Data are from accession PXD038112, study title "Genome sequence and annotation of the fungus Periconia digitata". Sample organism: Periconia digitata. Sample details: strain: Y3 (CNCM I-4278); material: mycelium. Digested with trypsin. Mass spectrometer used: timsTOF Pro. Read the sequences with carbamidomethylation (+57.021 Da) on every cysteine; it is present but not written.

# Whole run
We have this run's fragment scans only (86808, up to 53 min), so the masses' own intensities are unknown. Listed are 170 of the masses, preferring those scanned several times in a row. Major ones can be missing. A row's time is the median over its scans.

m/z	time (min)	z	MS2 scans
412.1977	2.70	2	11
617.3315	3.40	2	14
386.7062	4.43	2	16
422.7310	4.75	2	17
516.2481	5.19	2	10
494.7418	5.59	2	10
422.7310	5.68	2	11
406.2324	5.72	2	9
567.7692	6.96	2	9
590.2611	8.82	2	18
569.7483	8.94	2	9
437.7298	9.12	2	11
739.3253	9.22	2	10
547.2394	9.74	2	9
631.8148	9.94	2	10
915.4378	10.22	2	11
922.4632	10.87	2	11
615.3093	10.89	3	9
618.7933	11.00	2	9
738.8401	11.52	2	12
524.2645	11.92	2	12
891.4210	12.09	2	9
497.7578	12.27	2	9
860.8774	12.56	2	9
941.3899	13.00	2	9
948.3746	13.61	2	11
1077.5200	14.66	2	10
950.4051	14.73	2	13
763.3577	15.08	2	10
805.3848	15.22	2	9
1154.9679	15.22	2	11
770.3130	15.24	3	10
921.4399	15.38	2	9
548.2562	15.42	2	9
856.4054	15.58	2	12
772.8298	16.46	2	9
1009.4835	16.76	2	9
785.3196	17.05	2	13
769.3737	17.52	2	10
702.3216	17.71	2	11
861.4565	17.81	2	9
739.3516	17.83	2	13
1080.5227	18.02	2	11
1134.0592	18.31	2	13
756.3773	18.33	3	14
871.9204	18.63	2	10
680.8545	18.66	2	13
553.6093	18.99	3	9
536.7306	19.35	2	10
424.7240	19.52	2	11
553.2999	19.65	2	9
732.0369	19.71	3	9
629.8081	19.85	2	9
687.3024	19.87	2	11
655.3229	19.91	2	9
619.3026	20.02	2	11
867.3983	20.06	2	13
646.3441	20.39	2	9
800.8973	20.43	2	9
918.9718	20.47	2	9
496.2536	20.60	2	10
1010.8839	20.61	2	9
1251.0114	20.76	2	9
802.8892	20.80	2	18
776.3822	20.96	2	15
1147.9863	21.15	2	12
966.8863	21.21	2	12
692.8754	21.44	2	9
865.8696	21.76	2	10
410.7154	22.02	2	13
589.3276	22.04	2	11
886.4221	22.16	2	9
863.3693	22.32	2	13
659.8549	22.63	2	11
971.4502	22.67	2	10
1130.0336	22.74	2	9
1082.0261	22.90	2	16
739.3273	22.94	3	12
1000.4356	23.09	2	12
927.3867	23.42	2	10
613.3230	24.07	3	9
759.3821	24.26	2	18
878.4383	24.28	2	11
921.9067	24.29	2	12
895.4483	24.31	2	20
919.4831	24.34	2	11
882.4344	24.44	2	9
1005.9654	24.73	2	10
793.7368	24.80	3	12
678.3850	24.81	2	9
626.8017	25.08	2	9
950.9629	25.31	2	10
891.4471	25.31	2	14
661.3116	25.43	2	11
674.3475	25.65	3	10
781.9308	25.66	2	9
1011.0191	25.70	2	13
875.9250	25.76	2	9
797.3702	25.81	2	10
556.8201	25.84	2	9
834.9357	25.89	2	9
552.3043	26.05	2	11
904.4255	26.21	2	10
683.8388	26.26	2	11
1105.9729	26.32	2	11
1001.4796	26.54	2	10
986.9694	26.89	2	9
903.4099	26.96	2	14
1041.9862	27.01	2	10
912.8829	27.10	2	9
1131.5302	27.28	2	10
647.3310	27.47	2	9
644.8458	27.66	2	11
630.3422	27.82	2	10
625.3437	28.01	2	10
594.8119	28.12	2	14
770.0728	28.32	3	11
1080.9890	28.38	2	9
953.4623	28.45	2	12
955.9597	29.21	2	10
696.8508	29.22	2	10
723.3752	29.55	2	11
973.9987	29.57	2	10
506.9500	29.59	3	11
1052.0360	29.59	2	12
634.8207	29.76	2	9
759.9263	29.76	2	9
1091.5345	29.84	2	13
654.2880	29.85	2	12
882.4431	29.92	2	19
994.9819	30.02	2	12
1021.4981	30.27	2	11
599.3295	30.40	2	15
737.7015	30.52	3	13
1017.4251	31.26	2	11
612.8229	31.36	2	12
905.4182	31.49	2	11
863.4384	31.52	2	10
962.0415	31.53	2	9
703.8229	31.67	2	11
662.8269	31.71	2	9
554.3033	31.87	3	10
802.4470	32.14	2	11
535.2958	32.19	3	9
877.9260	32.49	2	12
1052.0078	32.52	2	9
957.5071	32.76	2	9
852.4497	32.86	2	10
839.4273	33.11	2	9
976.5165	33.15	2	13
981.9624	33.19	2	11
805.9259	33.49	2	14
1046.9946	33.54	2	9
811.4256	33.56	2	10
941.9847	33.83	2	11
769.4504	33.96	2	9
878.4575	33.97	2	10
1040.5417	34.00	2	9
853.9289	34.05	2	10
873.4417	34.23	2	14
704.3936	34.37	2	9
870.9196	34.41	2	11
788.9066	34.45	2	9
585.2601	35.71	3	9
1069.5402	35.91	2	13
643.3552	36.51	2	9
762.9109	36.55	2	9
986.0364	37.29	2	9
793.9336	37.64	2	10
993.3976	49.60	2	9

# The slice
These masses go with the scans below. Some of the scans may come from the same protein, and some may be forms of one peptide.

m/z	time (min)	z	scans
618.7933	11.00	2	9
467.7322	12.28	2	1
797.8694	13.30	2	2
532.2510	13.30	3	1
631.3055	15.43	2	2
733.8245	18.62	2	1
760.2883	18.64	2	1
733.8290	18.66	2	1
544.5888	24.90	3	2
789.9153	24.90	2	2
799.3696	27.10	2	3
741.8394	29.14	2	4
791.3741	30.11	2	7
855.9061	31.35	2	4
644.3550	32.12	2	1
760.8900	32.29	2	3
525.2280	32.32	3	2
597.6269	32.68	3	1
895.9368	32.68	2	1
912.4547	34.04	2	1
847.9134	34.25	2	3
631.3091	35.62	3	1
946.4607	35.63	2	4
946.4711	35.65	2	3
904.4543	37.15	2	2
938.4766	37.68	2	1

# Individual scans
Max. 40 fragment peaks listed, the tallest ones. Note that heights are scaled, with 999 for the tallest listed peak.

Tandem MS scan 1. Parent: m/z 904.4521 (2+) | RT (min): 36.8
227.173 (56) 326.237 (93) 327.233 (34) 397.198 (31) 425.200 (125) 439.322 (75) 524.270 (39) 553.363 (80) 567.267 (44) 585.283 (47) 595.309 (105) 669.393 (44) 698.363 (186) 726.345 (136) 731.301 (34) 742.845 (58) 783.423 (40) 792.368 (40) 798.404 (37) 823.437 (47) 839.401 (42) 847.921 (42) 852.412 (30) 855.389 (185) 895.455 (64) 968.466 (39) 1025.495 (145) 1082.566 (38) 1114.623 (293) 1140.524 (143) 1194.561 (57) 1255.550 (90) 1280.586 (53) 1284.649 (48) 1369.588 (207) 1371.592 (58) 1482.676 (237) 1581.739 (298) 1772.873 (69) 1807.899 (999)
Proposed peptides: {"ILVINDDGLEMAVDYK": "99%"}
Marked peaks:
m/z 1807.899: precursor
m/z 1581.739: y14
m/z 1482.676: y13
m/z 1369.588: y12
m/z 855.389: y7
m/z 1025.495: y9
m/z 1140.524: y10
m/z 726.345: y6
m/z 425.200: y3
m/z 595.309: y5
m/z 1255.550: y11
m/z 553.363: b5
m/z 439.322: b4
m/z 895.455: precursor-H2O++
m/z 227.173: b2
m/z 1284.649: b12
m/z 839.401: y15-NH3++
m/z 847.921: y15++
m/z 783.423: b7
m/z 524.270: y4
m/z 968.466: y8
m/z 1082.566: b10

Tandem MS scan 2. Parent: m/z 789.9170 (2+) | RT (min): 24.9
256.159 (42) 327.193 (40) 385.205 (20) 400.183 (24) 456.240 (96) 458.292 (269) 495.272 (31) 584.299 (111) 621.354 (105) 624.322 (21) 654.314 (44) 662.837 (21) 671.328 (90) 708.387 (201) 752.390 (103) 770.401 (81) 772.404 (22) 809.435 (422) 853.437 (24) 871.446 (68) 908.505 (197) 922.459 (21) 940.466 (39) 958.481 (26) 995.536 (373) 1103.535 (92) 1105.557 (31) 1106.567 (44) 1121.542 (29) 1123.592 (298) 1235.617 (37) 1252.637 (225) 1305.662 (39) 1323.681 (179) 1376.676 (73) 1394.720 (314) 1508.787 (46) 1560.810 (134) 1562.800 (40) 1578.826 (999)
Proposed peptides: {"ALAAEQSVTSYPTIK": "99%"}
Marked peaks:
m/z 1578.826: precursor
m/z 809.435: y7
m/z 995.536: y9
m/z 1394.720: y13
m/z 1123.592: y10
m/z 458.292: y4
m/z 1252.637: y11
m/z 708.387: y6
m/z 908.505: y8
m/z 1323.681: y12
m/z 584.299: b6
m/z 621.354: y5
m/z 752.390: b8-H2O
m/z 456.240: b5
m/z 1103.535: b11-H2O
m/z 671.328: b7
m/z 770.401: b8
m/z 1376.676: y13-H2O
m/z 871.446: b9
m/z 654.314: b7-NH3
m/z 1106.567: y10-NH3
m/z 256.159: b3
m/z 1305.662: y12-H2O
m/z 940.466: b10-H2O
m/z 1235.617: y11-NH3
m/z 1121.542: b11
m/z 958.481: b10
m/z 400.183: internal AAEQ
m/z 853.437: b9-H2O
m/z 385.205: internal LAAE

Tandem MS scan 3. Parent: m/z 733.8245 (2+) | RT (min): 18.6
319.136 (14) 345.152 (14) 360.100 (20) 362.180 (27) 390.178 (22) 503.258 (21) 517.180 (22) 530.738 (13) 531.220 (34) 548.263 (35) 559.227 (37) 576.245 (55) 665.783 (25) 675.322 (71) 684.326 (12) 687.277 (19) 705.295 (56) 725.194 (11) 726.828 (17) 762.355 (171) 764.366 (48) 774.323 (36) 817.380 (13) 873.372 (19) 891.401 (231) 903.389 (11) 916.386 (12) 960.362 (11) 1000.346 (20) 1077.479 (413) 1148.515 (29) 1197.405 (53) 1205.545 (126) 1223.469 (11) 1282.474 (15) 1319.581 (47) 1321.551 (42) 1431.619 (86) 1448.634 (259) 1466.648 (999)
Proposed peptides: {"FNGAWESGNEEVK": "99%"}
Marked peaks:
m/z 1466.648: precursor
m/z 1077.479: y9
m/z 891.401: y8
m/z 762.355: y7
m/z 1205.545: y11
m/z 675.322: y6
m/z 705.295: b6
m/z 576.245: b5
m/z 1319.581: y12
m/z 559.227: b5-NH3
m/z 774.323: b7-H2O
m/z 1148.515: y10
m/z 362.180: a4
m/z 390.178: b4
m/z 687.277: b6-H2O
m/z 319.136: b3
m/z 530.738: y9-NH3++

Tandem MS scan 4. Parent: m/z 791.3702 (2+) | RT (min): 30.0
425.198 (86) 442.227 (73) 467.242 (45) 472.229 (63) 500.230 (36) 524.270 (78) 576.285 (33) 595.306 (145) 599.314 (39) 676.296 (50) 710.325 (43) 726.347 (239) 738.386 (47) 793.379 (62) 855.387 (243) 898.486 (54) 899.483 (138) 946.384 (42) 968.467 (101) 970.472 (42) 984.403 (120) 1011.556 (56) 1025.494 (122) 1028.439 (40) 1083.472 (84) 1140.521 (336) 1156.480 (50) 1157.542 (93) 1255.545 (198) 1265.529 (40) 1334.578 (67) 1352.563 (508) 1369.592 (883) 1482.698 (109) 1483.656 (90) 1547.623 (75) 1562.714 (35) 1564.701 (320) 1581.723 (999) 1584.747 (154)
Relative to scan 1, the neutral mass is about 226.16 Da lighter. The peaks in common include that scan's y5, y6, y7, y8, y9, y10, y11 and y12.
Proposed peptides: {"VINDDGLEMAVDYK": "99%"}
Marked peaks:
m/z 1369.592: y12
m/z 1352.563: y12-NH3
m/z 1140.521: y10
m/z 855.387: y7
m/z 726.347: y6
m/z 1255.545: y11
m/z 595.306: y5
m/z 1025.494: y9
m/z 968.467: y8
m/z 1157.542: b11
m/z 425.198: y3
m/z 524.270: y4
m/z 442.227: b4
m/z 676.296: y12-H2O++
m/z 710.325: b7-NH3

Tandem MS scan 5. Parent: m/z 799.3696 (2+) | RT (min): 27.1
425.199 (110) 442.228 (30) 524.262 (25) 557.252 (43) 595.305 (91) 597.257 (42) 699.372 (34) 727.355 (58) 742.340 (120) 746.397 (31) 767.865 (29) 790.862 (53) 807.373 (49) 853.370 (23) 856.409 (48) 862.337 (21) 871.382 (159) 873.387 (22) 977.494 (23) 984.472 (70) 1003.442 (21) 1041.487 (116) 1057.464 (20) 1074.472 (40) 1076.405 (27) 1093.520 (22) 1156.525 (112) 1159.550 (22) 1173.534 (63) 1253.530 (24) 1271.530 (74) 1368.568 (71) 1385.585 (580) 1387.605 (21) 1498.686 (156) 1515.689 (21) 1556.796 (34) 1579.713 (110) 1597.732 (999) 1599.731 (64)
Compared with scan 4, this peptide measures about 16.00 Da heavier. Shared peaks include scan 4's b4, y3, y4 and y5. Moved by the same mass: scan 4's b11 to 1173.534, y6 to 742.340, y7 to 871.382, y8 to 984.472, y9 to 1041.487.
Proposed peptides: {"VINDDGLEM(+15.99)AVDYK": "99%"}
Marked peaks:
m/z 1597.732: precursor
m/z 1385.585: y12
m/z 871.382: y7
m/z 1498.686: y13
m/z 742.340: y6
m/z 1041.487: y9
m/z 1156.525: y10
m/z 425.199: y3
m/z 595.305: y5
m/z 1271.530: y11
m/z 1368.568: y12-NH3
m/z 984.472: y8
m/z 1173.534: b11
m/z 727.355: b7
m/z 790.862: precursor-NH3++
m/z 856.409: b8
m/z 557.252: b5
m/z 597.257: b6-NH3
m/z 1074.472: b10
m/z 442.228: b4
m/z 524.262: y4
m/z 1253.530: y11-H2O
m/z 853.370: y7-H2O
m/z 977.494: y9-CH4SO
m/z 1003.442: b9
m/z 1057.464: b10-NH3

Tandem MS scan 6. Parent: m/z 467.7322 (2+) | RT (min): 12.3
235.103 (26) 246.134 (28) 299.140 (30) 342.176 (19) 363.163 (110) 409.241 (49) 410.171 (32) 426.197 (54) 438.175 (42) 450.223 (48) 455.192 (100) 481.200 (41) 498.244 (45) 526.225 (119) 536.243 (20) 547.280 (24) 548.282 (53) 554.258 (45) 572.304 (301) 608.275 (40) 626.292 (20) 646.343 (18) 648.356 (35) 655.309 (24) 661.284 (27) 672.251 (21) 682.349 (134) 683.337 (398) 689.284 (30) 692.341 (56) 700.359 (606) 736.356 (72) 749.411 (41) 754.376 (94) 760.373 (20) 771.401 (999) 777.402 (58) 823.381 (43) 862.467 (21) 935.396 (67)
Proposed peptides: {"YAQYYVK": "99%"}
Marked peaks:
m/z 771.401: y6
m/z 700.359: y5
m/z 683.337: y5-NH3
m/z 572.304: y4
m/z 526.225: b4
m/z 363.163: b3
m/z 455.192: internal QYY
m/z 754.376: y6-NH3
m/z 426.197: internal YYV
m/z 409.241: y3
m/z 554.258: internal QYYV
m/z 689.284: b5
m/z 235.103: b2

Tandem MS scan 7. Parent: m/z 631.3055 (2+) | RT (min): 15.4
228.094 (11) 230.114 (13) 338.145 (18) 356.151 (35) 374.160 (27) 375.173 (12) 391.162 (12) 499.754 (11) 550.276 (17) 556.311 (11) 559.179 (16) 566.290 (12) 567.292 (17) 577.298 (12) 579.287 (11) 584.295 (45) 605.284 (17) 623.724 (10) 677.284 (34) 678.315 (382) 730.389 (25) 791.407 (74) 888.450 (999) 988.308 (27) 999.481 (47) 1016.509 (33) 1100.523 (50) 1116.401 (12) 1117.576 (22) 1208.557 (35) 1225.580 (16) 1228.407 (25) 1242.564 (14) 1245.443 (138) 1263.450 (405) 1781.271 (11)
Proposed peptides: {"GSTQPLPYDGAR": "90%"}
Marked peaks:
m/z 888.450: y8
m/z 678.315: y6
m/z 791.407: y7
m/z 1100.523: y10-NH3
m/z 999.481: y9-NH3
m/z 584.295: b6
m/z 356.151: b4-H2O
m/z 1016.509: y9
m/z 374.160: b4
m/z 1117.576: y10
m/z 550.276: y10-H2O++
m/z 230.114: internal TQ
m/z 566.290: b6-H2O
m/z 228.094: b3-H2O
m/z 499.754: y9-H2O++

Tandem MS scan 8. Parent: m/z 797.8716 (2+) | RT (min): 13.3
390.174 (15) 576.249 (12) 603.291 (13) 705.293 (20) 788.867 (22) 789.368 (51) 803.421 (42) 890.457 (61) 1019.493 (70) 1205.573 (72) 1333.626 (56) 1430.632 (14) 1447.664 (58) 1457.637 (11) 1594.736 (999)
Relative to scan 3, this peptide measures about 128.09 Da heavier. The peaks in common include that scan's b4, b5 and b6. Moved by the same mass: scan 3's y6 to 803.421 (y7 here), y7 to 890.457 (y8 here), y8 to 1019.493 (y9 here), y9 to 1205.573 (y10 here), y11 to 1333.626 (y12 here).
Proposed peptides: {"FNGAWESGNEEVKK": "90%"}
Marked peaks:
m/z 1594.736: precursor
m/z 1205.573: y10
m/z 1019.493: y9
m/z 890.457: y8
m/z 1447.664: y13
m/z 1333.626: y12
m/z 789.368: precursor-NH3++
m/z 803.421: y7
m/z 788.867: precursor-H2O++
m/z 705.293: b6
m/z 390.174: b4
m/z 1430.632: b13-H2O
m/z 603.291: y10++
m/z 576.249: b5

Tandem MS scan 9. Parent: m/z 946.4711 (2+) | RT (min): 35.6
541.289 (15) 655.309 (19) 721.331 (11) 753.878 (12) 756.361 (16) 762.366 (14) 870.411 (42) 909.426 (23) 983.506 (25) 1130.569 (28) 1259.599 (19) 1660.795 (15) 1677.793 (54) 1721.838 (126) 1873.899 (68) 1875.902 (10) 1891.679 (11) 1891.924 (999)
Proposed peptides: {"TIGDFVEFLNTNAGTHR": "90%"}
Marked peaks:
m/z 1891.924: precursor
m/z 1677.793: y15
m/z 870.411: y8
m/z 1130.569: y10
m/z 983.506: y9
m/z 909.426: b8
m/z 1259.599: y11
m/z 756.361: y7
m/z 1660.795: y15-NH3
m/z 541.289: y5
m/z 762.366: b7

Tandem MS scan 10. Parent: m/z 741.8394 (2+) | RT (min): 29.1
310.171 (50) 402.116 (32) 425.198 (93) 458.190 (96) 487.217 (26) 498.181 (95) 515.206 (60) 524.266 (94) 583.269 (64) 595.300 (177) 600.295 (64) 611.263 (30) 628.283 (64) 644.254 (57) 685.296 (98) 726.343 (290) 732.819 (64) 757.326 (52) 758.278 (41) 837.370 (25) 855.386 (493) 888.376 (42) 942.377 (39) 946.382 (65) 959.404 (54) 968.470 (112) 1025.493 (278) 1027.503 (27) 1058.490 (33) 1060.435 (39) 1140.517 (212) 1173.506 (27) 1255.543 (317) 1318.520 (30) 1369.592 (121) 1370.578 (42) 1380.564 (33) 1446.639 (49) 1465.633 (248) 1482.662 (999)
Against scan 4, this peptide measures about 99.06 Da lighter. Recurring here: scan 4's y5, y6, y7, y8, y9, y10, y11 and y12. Shifted by that mass: scan 4's b11 to 1058.490 (b10 here).
Proposed peptides: {"INDDGLEMAVDYK": "99%"}
Marked peaks:
m/z 1482.662: precursor
m/z 855.386: y7
m/z 1255.543: y11
m/z 726.343: y6
m/z 1025.493: y9
m/z 1140.517: y10
m/z 595.300: y5
m/z 1369.592: y12
m/z 968.470: y8
m/z 685.296: y12++
m/z 458.190: b4
m/z 498.181: b5-NH3
m/z 524.266: y4
m/z 425.198: y3
m/z 600.295: a6
m/z 732.819: precursor-H2O++
m/z 628.283: b6
m/z 515.206: b5
m/z 959.404: b9
m/z 757.326: b7
m/z 310.171: y2
m/z 888.376: b8
m/z 942.377: b9-NH3
m/z 1058.490: b10
m/z 611.263: b6-NH3
m/z 1173.506: b11
m/z 837.370: y7-H2O

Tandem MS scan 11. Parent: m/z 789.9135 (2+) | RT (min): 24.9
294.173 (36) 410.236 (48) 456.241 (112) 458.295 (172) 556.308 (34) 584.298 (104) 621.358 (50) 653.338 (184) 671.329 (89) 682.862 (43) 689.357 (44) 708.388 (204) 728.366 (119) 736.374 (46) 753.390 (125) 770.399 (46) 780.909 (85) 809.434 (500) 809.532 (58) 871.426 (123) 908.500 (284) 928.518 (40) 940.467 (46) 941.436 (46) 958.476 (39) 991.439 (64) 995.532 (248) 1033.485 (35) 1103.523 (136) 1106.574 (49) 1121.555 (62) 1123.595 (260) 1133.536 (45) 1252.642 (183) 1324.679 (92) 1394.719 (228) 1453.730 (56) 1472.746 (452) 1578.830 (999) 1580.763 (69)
Same precursor as scan 2 and at about the same time. The peaks in common include that scan's y5, y6, y7, y8, y9, y10, y11 and y13.
Proposed peptides: {"ALAAEQSVTSYPTIK": "99%"}
Marked peaks:
m/z 1578.830: precursor
m/z 809.434: y7
m/z 908.500: y8
m/z 1123.595: y10
m/z 995.532: y9
m/z 1394.719: y13
m/z 708.388: y6
m/z 653.338: y12-H2O++
m/z 1252.642: y11
m/z 458.295: y4
m/z 1103.523: b11-H2O
m/z 456.241: b5
m/z 584.298: b6
m/z 671.329: b7
m/z 780.909: precursor-H2O++
m/z 1121.555: b11
m/z 621.358: y5
m/z 1106.574: y10-NH3
m/z 940.467: b10-H2O
m/z 770.399: b8
m/z 941.436: b10-NH3
m/z 958.476: b10
m/z 556.308: a6

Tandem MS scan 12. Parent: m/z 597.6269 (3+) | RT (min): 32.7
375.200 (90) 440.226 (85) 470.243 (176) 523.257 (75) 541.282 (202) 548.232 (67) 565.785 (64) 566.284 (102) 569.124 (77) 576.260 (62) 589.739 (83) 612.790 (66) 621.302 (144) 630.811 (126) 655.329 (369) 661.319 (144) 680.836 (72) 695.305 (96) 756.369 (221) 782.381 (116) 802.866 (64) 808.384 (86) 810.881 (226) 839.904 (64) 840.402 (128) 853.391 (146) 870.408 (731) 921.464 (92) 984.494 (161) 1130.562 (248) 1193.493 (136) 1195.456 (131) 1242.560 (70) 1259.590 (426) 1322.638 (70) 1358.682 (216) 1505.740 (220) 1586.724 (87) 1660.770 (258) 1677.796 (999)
Compared with scan 9, this peptide measures about 101.07 Da lighter. Shared peaks include that scan's y5, y7, y8, y10, y11 and y15.
Proposed peptides: {"IGDFVEFLNTNAGTHR": "99%"}
Marked peaks:
m/z 1677.796: y15
m/z 870.408: y8
m/z 1259.590: y11
m/z 655.329: y6
m/z 1660.770: y15-NH3
m/z 1130.562: y10
m/z 810.881: y14++
m/z 756.369: y7
m/z 1505.740: y13
m/z 1358.682: y12
m/z 541.282: y5
m/z 470.243: y4
m/z 853.391: y8-NH3
m/z 621.302: y11-H2O++
m/z 661.319: b6
m/z 921.464: b8
m/z 375.200: internal FLN
m/z 808.384: b7
m/z 1242.560: y11-NH3
m/z 565.785: y10++

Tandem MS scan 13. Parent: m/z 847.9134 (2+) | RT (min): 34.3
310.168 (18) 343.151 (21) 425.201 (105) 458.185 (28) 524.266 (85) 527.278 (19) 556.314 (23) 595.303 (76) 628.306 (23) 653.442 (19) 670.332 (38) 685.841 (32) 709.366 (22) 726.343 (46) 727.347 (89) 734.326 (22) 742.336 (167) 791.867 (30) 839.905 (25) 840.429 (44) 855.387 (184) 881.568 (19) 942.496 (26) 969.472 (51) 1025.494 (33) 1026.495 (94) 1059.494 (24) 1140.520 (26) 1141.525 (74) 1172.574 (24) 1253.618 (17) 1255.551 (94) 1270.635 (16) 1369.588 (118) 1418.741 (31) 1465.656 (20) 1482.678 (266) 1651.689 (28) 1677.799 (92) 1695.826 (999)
Compared with scan 1, this peptide measures about 113.08 Da lighter. The peaks in common include scan 1's y5, y6, y7, y9, y10, y11, y12 and y13. Moved by the same mass: scan 1's b7 to 670.332 (b6 here), b10 to 969.472 (b9 here).
Proposed peptides: {"LVINDDGLEMAVDYK": "99%"}
Marked peaks:
m/z 1482.678: y13
m/z 855.387: y7
m/z 1369.588: y12
m/z 425.201: y3
m/z 1255.551: y11
m/z 524.266: y4
m/z 595.303: y5
m/z 969.472: b9
m/z 726.343: y6
m/z 670.332: b6
m/z 1025.494: y9
m/z 458.185: internal INDD
m/z 1140.520: y10
m/z 1465.656: y13-NH3
m/z 1253.618: b12-NH3
m/z 1270.635: b12

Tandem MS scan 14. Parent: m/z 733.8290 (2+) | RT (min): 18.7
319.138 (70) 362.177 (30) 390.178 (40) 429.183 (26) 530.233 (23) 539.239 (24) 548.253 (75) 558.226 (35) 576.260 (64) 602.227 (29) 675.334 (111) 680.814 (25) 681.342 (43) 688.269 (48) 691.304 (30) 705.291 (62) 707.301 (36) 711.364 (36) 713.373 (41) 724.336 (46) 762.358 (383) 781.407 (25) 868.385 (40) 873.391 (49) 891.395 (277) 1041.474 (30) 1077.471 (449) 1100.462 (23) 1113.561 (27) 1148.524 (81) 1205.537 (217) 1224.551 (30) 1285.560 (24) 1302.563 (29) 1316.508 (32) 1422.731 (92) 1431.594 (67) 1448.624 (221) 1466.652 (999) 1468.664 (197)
The same precursor as scan 3 and at about the same time. Shared peaks include scan 3's b4, b6, y6, y7, y8, y9, y10 and y11.
Proposed peptides: {"FNGAWESGNEEVK": "99%"}
Marked peaks:
m/z 1466.652: precursor
m/z 1077.471: y9
m/z 762.358: y7
m/z 891.395: y8
m/z 1205.537: y11
m/z 675.334: y6
m/z 1148.524: y10
m/z 319.138: b3
m/z 576.260: b5
m/z 705.291: b6
m/z 873.391: y8-H2O
m/z 688.269: b6-NH3
m/z 390.178: b4
m/z 362.177: a4
m/z 1302.563: b12-H2O
m/z 429.183: internal NGAW
m/z 539.239: y9++
m/z 530.233: y9-H2O++

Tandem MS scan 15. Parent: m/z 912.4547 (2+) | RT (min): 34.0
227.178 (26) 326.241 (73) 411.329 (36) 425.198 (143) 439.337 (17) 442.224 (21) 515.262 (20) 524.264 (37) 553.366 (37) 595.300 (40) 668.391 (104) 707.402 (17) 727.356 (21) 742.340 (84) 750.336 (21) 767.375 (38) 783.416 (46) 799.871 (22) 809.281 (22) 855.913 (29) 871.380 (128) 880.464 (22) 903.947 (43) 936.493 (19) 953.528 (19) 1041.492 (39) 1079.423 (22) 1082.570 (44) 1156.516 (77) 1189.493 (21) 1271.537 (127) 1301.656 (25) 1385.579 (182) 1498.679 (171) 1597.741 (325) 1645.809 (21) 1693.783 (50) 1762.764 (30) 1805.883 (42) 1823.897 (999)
Compared with scan 1, the neutral mass is about 16.01 Da heavier. Recurring here: scan 1's b2, b5, b7, b10, y3, y4 and y5. Moved by the same mass: scan 1's y6 to 742.340, y7 to 871.380, y9 to 1041.492, y10 to 1156.516, y11 to 1271.537.
Proposed peptides: {"ILVINDDGLEM(+15.99)AVDYK": "99%"}
Marked peaks:
m/z 1823.897: precursor
m/z 1597.741: y14
m/z 1385.579: y12
m/z 1498.679: y13
m/z 425.198: y3
m/z 871.380: y7
m/z 1271.537: y11
m/z 668.391: b6
m/z 742.340: y6
m/z 1156.516: y10
m/z 326.241: b3
m/z 1693.783: y15-NH3
m/z 783.416: b7
m/z 1082.570: b10
m/z 903.947: precursor-NH3++
m/z 595.300: y5
m/z 1041.492: y9
m/z 553.366: b5
m/z 524.264: y4
m/z 855.913: y15++
m/z 227.178: b2
m/z 442.224: internal VIND
m/z 953.528: b9
m/z 936.493: b9-NH3

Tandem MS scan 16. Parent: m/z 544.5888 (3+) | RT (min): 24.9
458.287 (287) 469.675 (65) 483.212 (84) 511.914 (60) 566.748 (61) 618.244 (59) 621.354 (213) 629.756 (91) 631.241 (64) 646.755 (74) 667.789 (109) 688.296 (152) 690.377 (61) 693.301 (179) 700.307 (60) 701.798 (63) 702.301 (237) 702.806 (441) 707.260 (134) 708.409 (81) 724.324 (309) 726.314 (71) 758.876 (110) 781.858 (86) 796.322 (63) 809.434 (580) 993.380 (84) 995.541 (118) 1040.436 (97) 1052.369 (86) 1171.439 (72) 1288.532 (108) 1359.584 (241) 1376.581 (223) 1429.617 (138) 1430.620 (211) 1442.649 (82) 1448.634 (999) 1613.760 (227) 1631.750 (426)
Proposed peptides: {"ALAAEQSVTSYPTIK + an iron(III) ion in place of three protons (+52.911 Da) (site open)": "40%"}
Marked peaks:
m/z 809.434: y7
m/z 724.324: y13++
m/z 458.287: y4
m/z 1359.584: y12-NH3
m/z 1376.581: y12
m/z 621.354: y5
m/z 1430.620: y13-NH3
m/z 1429.617: y13-H2O
m/z 995.541: y9
m/z 1288.532: y11-NH3
m/z 993.380: b10-H2O
m/z 483.212: y13+++
m/z 690.377: y6-H2O

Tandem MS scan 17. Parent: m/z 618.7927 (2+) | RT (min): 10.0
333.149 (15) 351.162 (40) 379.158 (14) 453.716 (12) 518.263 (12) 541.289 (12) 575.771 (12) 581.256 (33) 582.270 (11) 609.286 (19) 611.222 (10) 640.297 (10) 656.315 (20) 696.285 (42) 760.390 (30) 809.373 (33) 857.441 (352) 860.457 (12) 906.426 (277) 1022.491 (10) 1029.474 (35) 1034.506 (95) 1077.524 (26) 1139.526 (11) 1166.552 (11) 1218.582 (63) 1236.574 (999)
Proposed peptides: {"SDKPIDYEGGR": "99%"}
Marked peaks:
m/z 1236.574: precursor
m/z 906.426: y8
m/z 1034.506: y9
m/z 696.285: y6
m/z 809.373: y7
m/z 581.256: y5
m/z 656.315: b6
m/z 541.289: b5
m/z 453.716: y8++

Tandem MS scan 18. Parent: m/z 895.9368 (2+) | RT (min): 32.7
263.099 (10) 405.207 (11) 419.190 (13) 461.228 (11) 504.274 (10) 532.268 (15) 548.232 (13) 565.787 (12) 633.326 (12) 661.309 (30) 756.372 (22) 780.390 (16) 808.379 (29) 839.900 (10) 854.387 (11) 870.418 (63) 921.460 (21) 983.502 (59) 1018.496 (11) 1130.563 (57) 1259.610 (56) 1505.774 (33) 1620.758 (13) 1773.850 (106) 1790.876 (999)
Same neutral mass as scan 12, in a different charge state and at about the same time. The peaks in common include that scan's b6, b7, b8, y7, y8, y10, y10++ and y11.
Proposed peptides: {"IGDFVEFLNTNAGTHR": "90%"}
Marked peaks:
m/z 1790.876: precursor
m/z 870.418: y8
m/z 983.502: y9
m/z 1130.563: y10
m/z 1259.610: y11
m/z 1505.774: y13
m/z 661.309: b6
m/z 808.379: b7
m/z 756.372: y7
m/z 921.460: b8
m/z 780.390: a7
m/z 532.268: b5
m/z 419.190: internal GDFV
m/z 1620.758: y14
m/z 565.787: y10++
m/z 1018.496: b9-NH3

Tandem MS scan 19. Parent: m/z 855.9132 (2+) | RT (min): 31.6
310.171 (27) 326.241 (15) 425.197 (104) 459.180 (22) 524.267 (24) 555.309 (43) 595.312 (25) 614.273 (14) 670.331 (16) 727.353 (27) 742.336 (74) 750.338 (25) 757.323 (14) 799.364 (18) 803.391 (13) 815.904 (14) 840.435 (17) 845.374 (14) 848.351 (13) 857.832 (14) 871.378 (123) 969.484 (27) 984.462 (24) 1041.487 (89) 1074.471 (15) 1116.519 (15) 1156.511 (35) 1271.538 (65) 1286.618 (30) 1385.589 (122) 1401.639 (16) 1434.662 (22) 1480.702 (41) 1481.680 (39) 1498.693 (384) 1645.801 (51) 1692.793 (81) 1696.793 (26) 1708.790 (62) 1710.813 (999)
Relative to scan 13, the neutral mass is about 16.00 Da heavier. Shared peaks include that scan's b6, b9, y3, y4 and y5. Moved by the same mass: scan 13's b12 to 1286.618, y6 to 742.336, y7 to 871.378, y9 to 1041.487, y10 to 1156.511.
Proposed peptides: {"LVINDDGLEM(+15.99)AVDYK": "99%"}
Marked peaks:
m/z 1710.813: precursor
m/z 1498.693: y13
m/z 871.378: y7
m/z 1385.589: y12
m/z 425.197: y3
m/z 1041.487: y9
m/z 742.336: y6
m/z 1271.538: y11
m/z 555.309: b5
m/z 1156.511: y10
m/z 1286.618: b12
m/z 969.484: b9
m/z 727.353: b7
m/z 310.171: y2
m/z 595.312: y5
m/z 984.462: y8
m/z 524.267: y4
m/z 1434.662: y13-CH4SO
m/z 799.364: y14++
m/z 840.435: b8
m/z 1401.639: b13
m/z 670.331: b6
m/z 326.241: b3
m/z 1116.519: b10

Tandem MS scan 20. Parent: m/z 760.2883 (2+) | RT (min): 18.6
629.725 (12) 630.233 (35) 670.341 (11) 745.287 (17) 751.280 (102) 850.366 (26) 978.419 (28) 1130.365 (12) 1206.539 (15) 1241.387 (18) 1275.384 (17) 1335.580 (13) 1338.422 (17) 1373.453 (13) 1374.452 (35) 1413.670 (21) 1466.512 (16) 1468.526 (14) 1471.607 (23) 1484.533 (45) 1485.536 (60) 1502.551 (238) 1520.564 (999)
Proposed peptides: {"FNGAWESGNEEVK + an iron(III) ion in place of three protons (+52.911 Da) (site open)": "40%"}
Marked peaks:
m/z 751.280: precursor-H2O++
m/z 1373.453: b12
m/z 629.725: y11++

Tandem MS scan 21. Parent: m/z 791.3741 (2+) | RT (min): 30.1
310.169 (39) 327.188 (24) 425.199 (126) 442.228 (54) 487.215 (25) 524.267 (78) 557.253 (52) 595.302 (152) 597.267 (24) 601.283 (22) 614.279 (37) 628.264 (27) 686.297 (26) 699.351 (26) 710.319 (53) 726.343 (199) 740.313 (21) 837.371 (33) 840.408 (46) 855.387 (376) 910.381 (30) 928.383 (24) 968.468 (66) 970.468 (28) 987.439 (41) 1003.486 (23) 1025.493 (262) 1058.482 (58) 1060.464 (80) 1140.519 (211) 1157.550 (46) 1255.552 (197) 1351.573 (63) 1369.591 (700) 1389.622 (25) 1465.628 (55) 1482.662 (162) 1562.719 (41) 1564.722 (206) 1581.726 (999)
Same precursor as scan 4 and at about the same time. Recurring here: that scan's y5, y6, y7, y8, y9, y10, y11 and y12.
Proposed peptides: {"VINDDGLEMAVDYK": "99%"}
Marked peaks:
m/z 1369.591: y12
m/z 855.387: y7
m/z 1025.493: y9
m/z 1140.519: y10
m/z 726.343: y6
m/z 1255.552: y11
m/z 1482.662: y13
m/z 595.302: y5
m/z 425.199: y3
m/z 524.267: y4
m/z 968.468: y8
m/z 1351.573: y12-H2O
m/z 1058.482: b10
m/z 1465.628: y13-NH3
m/z 442.228: b4
m/z 710.319: b7-NH3
m/z 557.253: b5
m/z 1157.550: b11
m/z 987.439: b9
m/z 310.169: y2
m/z 614.279: b6
m/z 837.371: y7-H2O
m/z 628.264: y11++

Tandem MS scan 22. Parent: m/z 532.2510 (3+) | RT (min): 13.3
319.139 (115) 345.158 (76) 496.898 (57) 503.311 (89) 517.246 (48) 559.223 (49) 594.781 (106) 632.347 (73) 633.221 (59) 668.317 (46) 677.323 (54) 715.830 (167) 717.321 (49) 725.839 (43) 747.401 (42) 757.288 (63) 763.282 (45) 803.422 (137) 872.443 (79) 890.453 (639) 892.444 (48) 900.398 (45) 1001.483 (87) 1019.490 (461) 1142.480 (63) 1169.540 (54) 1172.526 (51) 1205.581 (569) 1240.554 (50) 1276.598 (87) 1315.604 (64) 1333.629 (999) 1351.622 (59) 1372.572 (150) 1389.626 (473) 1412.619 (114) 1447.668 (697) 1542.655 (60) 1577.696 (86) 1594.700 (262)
The same neutral mass as scan 8, at another charge and at about the same time. The peaks in common include that scan's y7, y8, y9, y10, y12 and y13.
Proposed peptides: {"FNGAWESGNEEVKK": "99%"}
Marked peaks:
m/z 1333.629: y12
m/z 1447.668: y13
m/z 890.453: y8
m/z 1205.581: y10
m/z 1019.490: y9
m/z 715.830: b13-H2O++
m/z 803.422: y7
m/z 319.139: b3
m/z 594.781: y10-NH3++
m/z 503.311: y4
m/z 1001.483: y9-H2O
m/z 1276.598: y11
m/z 872.443: y8-H2O
m/z 632.347: y5
m/z 1315.604: y12-H2O
m/z 559.223: b5-NH3

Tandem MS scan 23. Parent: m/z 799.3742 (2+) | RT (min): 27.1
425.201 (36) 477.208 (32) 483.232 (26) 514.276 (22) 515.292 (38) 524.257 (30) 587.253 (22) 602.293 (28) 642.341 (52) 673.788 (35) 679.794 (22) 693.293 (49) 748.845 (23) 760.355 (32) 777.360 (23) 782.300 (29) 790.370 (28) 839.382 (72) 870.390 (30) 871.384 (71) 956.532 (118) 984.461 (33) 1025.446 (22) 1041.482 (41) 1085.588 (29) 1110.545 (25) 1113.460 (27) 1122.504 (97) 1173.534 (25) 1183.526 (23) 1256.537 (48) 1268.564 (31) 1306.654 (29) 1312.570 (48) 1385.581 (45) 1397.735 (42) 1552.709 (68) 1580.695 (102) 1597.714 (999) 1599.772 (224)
Same precursor as scan 5 and at about the same time. Recurring here: scan 5's b11, y3, y7, y8, y9 and y12.
Proposed peptides: {"VINDDGLEM(+15.99)AVDYK": "80%"}
Marked peaks:
m/z 839.382: b8-NH3
m/z 871.384: y7
m/z 693.293: y12++
m/z 1385.581: y12
m/z 1041.482: y9
m/z 425.201: y3
m/z 984.461: y8
m/z 790.370: precursor-H2O++
m/z 1173.534: b11

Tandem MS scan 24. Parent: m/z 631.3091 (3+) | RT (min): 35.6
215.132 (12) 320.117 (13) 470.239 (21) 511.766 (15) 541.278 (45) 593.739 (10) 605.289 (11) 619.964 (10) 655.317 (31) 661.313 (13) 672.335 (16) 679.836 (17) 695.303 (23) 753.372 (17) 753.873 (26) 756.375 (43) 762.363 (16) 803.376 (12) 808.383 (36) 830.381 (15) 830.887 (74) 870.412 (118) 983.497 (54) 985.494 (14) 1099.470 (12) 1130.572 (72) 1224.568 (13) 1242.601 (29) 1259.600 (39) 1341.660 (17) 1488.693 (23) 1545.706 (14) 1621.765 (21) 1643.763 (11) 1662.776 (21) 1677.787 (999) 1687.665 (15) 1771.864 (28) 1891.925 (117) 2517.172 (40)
The same neutral mass as scan 9, at another charge and at about the same time. The peaks in common include scan 9's b7, y5, y7, y8, y9, y10, y11 and y15.
Proposed peptides: {"TIGDFVEFLNTNAGTHR": "99%"}
Marked peaks:
m/z 1677.787: y15
m/z 870.412: y8
m/z 1891.925: precursor
m/z 830.887: y15-NH3++
m/z 1130.572: y10
m/z 983.497: y9
m/z 541.278: y5
m/z 756.375: y7
m/z 1259.600: y11
m/z 655.317: y6
m/z 1242.601: y11-NH3
m/z 753.873: y13++ 13C
m/z 1488.693: y13-NH3
m/z 470.239: y4
m/z 679.836: y12++
m/z 753.372: y13++
m/z 1341.660: y12-NH3
m/z 762.363: b7
m/z 830.381: y15-H2O++

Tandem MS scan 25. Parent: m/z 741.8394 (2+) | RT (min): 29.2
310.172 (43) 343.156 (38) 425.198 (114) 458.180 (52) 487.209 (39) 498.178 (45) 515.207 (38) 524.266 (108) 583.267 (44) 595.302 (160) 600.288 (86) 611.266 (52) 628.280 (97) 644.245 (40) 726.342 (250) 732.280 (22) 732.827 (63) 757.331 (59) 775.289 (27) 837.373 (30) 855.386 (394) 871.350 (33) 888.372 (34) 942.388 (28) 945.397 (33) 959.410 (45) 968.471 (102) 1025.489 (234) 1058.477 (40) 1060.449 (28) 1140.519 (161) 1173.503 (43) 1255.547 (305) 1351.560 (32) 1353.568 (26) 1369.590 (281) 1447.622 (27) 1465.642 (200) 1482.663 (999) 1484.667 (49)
Same precursor as scan 10 and at about the same time. Shared peaks include that scan's y5, y6, y7, y8, y9, y10, y11 and y12.
Proposed peptides: {"INDDGLEMAVDYK": "99%"}
Marked peaks:
m/z 1482.663: precursor
m/z 855.386: y7
m/z 1255.547: y11
m/z 1369.590: y12
m/z 726.342: y6
m/z 1025.489: y9
m/z 1140.519: y10
m/z 595.302: y5
m/z 425.198: y3
m/z 524.266: y4
m/z 968.471: y8
m/z 628.280: y11++
m/z 732.827: precursor-H2O++
m/z 757.331: b7
m/z 458.180: b4
m/z 611.266: b6-NH3
m/z 959.410: b9
m/z 498.178: b5-NH3
m/z 1173.503: b11
m/z 310.172: y2
m/z 1058.477: b10
m/z 487.209: a5
m/z 343.156: b3
m/z 515.207: b5
m/z 888.372: b8
m/z 871.350: b8-NH3
m/z 1351.560: y12-H2O
m/z 837.373: y7-H2O
m/z 942.388: b9-NH3

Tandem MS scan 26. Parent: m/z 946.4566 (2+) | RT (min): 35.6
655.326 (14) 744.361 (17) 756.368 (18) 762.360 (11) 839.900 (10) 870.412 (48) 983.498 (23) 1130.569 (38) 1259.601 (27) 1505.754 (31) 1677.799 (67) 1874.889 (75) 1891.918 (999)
Same neutral mass as scan 24, at another charge and at about the same time. The peaks in common include scan 24's b7, y6, y7, y8, y9, y10, y11 and y15.
Proposed peptides: {"TIGDFVEFLNTNAGTHR": "99%"}
Marked peaks:
m/z 1891.918: precursor
m/z 1677.799: y15
m/z 870.412: y8
m/z 1130.569: y10
m/z 1505.754: y13
m/z 1259.601: y11
m/z 983.498: y9
m/z 756.368: y7
m/z 744.361: b7-H2O
m/z 655.326: y6
m/z 762.360: b7

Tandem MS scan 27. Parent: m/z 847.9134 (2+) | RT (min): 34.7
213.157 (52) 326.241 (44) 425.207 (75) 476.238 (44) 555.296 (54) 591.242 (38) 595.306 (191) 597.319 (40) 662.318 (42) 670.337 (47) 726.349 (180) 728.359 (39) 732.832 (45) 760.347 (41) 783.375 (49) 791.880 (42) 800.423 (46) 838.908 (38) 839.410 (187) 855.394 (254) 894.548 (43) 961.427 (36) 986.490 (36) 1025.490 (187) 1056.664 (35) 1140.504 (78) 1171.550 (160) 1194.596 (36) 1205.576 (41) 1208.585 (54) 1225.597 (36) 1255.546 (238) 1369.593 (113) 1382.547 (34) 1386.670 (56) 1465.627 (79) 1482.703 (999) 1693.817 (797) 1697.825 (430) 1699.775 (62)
The same precursor as scan 13 and at about the same time. Recurring here: that scan's y5, y6, y7, y9, y10, y11, y12 and y13.
Proposed peptides: {"LVINDDGLEMAVDYK": "99%"}
Marked peaks:
m/z 1482.703: y13
m/z 855.394: y7
m/z 1255.546: y11
m/z 595.306: y5
m/z 839.410: precursor-NH3++
m/z 1025.490: y9
m/z 726.349: y6
m/z 1171.550: b11
m/z 1369.593: y12
m/z 1465.627: y13-NH3
m/z 1140.504: y10
m/z 425.207: y3
m/z 213.157: b2
m/z 670.337: b6
m/z 732.832: y13-H2O++
m/z 326.241: b3
m/z 838.908: precursor-H2O++

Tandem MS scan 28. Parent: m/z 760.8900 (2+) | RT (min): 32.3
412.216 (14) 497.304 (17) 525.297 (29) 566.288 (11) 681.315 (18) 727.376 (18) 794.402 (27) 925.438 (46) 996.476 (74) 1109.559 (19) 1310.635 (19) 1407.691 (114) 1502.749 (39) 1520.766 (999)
Proposed peptides: {"LPSNIAMLDNASFK": "99%"}
Marked peaks:
m/z 1520.766: precursor
m/z 1407.691: y13
m/z 996.476: y9
m/z 925.438: y8
m/z 525.297: b5
m/z 794.402: y7
m/z 1310.635: y12
m/z 1109.559: y10
m/z 727.376: b7
m/z 681.315: y6
m/z 497.304: a5
m/z 412.216: b4
m/z 566.288: y5

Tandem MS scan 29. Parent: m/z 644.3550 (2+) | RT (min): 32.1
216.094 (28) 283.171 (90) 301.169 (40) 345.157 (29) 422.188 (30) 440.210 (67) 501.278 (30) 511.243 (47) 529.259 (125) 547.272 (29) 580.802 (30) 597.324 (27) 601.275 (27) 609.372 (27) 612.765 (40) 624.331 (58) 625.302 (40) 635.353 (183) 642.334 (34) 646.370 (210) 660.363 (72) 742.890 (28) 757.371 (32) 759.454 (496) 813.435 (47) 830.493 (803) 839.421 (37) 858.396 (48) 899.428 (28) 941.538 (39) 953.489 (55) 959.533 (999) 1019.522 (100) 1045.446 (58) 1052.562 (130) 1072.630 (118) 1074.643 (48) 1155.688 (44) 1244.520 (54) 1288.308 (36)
Proposed peptides: {"GGTIEALDTLVAK": "99%"}
Marked peaks:
m/z 959.533: y9
m/z 830.493: y8
m/z 759.454: y7
m/z 646.370: y6
m/z 635.353: precursor-H2O++
m/z 1052.562: b11-H2O
m/z 529.259: b6
m/z 1072.630: y10
m/z 440.210: b5-H2O
m/z 624.331: b7-H2O
m/z 953.489: b10-H2O
m/z 511.243: b6-H2O
m/z 941.538: y9-H2O
m/z 642.334: b7
m/z 757.371: b8
m/z 216.094: b3

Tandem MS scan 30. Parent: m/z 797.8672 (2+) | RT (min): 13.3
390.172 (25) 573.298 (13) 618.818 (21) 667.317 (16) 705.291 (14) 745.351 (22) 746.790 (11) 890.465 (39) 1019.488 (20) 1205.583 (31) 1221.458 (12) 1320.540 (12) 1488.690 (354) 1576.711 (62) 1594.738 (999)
The same precursor as scan 8 and at about the same time. Recurring here: scan 8's b4, b6, y8, y9 and y10.
Proposed peptides: {"FNGAWESGNEEVKK": "90%"}
Marked peaks:
m/z 1594.738: precursor
m/z 890.465: y8
m/z 1205.583: y10
m/z 390.172: b4
m/z 1019.488: y9
m/z 667.317: y12++
m/z 705.291: b6
m/z 1320.540: b12
m/z 1221.458: b11

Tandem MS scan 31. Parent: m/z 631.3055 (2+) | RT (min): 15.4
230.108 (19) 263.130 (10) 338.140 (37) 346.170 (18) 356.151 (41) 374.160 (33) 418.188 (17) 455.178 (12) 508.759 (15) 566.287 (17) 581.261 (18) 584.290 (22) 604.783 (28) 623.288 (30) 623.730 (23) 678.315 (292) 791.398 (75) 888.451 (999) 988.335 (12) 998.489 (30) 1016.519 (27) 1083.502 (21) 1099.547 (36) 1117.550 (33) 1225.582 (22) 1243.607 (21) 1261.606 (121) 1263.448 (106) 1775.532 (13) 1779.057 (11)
The same precursor as scan 7 and at about the same time. Recurring here: that scan's b4, b6, y6, y7, y8 and y9.
Proposed peptides: {"GSTQPLPYDGAR": "99%"}
Marked peaks:
m/z 888.451: y8
m/z 678.315: y6
m/z 1261.606: precursor
m/z 791.398: y7
m/z 356.151: b4-H2O
m/z 1099.547: y10-H2O
m/z 1117.550: y10
m/z 374.160: b4
m/z 998.489: y9-H2O
m/z 1016.519: y9
m/z 584.290: b6
m/z 581.261: y5
m/z 346.170: a4
m/z 566.287: b6-H2O
m/z 508.759: y9++

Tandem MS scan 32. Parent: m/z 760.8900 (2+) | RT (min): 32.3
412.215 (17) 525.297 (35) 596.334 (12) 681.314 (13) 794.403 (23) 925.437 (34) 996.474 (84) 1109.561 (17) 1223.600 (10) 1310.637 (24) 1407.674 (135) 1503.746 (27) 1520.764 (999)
The same precursor as scan 28 and at about the same time. Shared peaks include scan 28's b5, y6, y7, y8, y9, y10, y12 and y13.
Proposed peptides: {"LPSNIAMLDNASFK": "99%"}
Marked peaks:
m/z 1520.764: precursor
m/z 1407.674: y13
m/z 996.474: y9
m/z 525.297: b5
m/z 925.437: y8
m/z 1310.637: y12
m/z 794.403: y7
m/z 412.215: b4
m/z 1109.561: y10
m/z 681.314: y6
m/z 596.334: b6
m/z 1223.600: y11

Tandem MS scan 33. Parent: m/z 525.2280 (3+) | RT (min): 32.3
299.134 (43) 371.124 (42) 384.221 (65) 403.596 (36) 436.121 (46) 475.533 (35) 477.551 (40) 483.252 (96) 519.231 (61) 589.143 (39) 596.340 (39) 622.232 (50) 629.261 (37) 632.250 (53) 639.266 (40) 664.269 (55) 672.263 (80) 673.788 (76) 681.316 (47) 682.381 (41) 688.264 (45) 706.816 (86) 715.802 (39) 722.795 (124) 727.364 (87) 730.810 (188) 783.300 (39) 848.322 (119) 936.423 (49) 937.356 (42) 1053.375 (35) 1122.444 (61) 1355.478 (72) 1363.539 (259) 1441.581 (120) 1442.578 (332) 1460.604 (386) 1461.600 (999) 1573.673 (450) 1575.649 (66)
Proposed peptides: not identified

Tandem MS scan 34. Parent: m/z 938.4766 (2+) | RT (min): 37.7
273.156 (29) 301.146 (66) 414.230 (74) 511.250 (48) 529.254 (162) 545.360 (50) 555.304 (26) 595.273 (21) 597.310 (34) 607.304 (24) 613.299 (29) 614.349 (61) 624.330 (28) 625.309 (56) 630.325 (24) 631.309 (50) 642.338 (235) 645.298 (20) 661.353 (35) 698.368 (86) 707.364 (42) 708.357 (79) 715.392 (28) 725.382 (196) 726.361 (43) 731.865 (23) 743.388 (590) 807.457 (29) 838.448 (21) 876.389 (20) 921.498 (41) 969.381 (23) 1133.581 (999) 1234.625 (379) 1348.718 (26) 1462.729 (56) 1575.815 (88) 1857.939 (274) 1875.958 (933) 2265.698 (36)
Proposed peptides: {"SNVIDLTPDNFDSVVLK": "99%"}
Marked peaks:
m/z 1133.581: y10
m/z 1875.958: precursor
m/z 743.388: b7
m/z 1234.625: y11
m/z 642.338: b6
m/z 725.382: b7-H2O
m/z 529.254: b5
m/z 1575.815: y14
m/z 414.230: b4
m/z 301.146: b3
m/z 614.349: a6
m/z 625.309: b6-NH3
m/z 1462.729: y13
m/z 545.360: y5
m/z 511.250: b5-H2O
m/z 726.361: b7-NH3
m/z 921.498: y8
m/z 273.156: a3
m/z 807.457: y7
m/z 715.392: a7
m/z 624.330: b6-H2O
m/z 731.865: y13++

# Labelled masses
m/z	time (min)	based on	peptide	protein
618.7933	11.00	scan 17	SDKPIDYEGGR	protein disulfide-isomerase (A0A9W4UUL9)
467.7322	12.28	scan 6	YAQYYVK	protein disulfide-isomerase (A0A9W4UUL9)
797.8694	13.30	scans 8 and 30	FNGAWESGNEEVKK	protein disulfide-isomerase (A0A9W4UUL9)
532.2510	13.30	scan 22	FNGAWESGNEEVKK	protein disulfide-isomerase (A0A9W4UUL9)
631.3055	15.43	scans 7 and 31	GSTQPLPYDGAR	protein disulfide-isomerase (A0A9W4UUL9)
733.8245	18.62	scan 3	FNGAWESGNEEVK	protein disulfide-isomerase (A0A9W4UUL9)
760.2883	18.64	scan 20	FNGAWESGNEEVK and an iron(III) ion in place of three protons (+52.911 Da), position not fixed by the fragments (only a guess)	protein disulfide-isomerase (A0A9W4UUL9), if the peptide is right
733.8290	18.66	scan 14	FNGAWESGNEEVK	protein disulfide-isomerase (A0A9W4UUL9)
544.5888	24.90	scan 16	ALAAEQSVTSYPTIK plus an iron(III) ion in place of three protons (+52.911 Da), site not determined (only a guess)	protein disulfide-isomerase (A0A9W4UUL9), if the peptide is right
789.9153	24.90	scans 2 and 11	ALAAEQSVTSYPTIK	protein disulfide-isomerase (A0A9W4UUL9)
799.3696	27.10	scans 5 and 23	VINDDGLEM(+15.99)AVDYK	Translation initiation factor 5A-like N-terminal domain-containing protein (A0A9W4UTE0)
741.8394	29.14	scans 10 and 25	INDDGLEMAVDYK	Translation initiation factor 5A-like N-terminal domain-containing protein (A0A9W4UTE0)
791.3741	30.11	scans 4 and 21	VINDDGLEMAVDYK	Translation initiation factor 5A-like N-terminal domain-containing protein (A0A9W4UTE0)
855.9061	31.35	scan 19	LVINDDGLEM(+15.99)AVDYK	Translation initiation factor 5A-like N-terminal domain-containing protein (A0A9W4UTE0)
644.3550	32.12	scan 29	GGTIEALDTLVAK	protein disulfide-isomerase (A0A9W4UUL9)
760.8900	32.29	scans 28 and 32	LPSNIAMLDNASFK	protein disulfide-isomerase (A0A9W4UUL9)
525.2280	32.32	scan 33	not assigned	-
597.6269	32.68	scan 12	IGDFVEFLNTNAGTHR	protein disulfide-isomerase (A0A9W4UUL9)
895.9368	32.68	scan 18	IGDFVEFLNTNAGTHR	protein disulfide-isomerase (A0A9W4UUL9)
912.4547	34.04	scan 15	ILVINDDGLEM(+15.99)AVDYK	Translation initiation factor 5A-like N-terminal domain-containing protein (A0A9W4UTE0)
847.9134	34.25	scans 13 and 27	LVINDDGLEMAVDYK	Translation initiation factor 5A-like N-terminal domain-containing protein (A0A9W4UTE0)
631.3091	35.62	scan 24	TIGDFVEFLNTNAGTHR	protein disulfide-isomerase (A0A9W4UUL9)
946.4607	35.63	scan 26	TIGDFVEFLNTNAGTHR	protein disulfide-isomerase (A0A9W4UUL9)
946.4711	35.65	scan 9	TIGDFVEFLNTNAGTHR	protein disulfide-isomerase (A0A9W4UUL9)
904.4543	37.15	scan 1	ILVINDDGLEMAVDYK	Translation initiation factor 5A-like N-terminal domain-containing protein (A0A9W4UTE0)
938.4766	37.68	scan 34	SNVIDLTPDNFDSVVLK	protein disulfide-isomerase (A0A9W4UUL9)

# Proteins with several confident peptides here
- Scans 1, 4, 5, 10, 13, 15, 19, 21, 25 and 27: 4 peptides of Translation initiation factor 5A-like N-terminal domain-containing protein (PDIGIT_LOCUS13997, A0A9W4UTE0). These scans cover residues 497-512 of its 519 residues. Scan 23 may belong here too.
- Scans 2, 3, 6, 7, 8, 9, 11, 12, 14, 17, 18, 22, 24, 26, 28, 29, 30, 31, 32 and 34: 11 peptides of protein disulfide-isomerase (PDIGIT_LOCUS14440, A0A9W4UUL9). These scans cover residues 83-99, 169-179, 202-215, 270-284, 289-317, 327-353 and 362-368 of its 424 residues. Scans 16 and 20 may belong here too.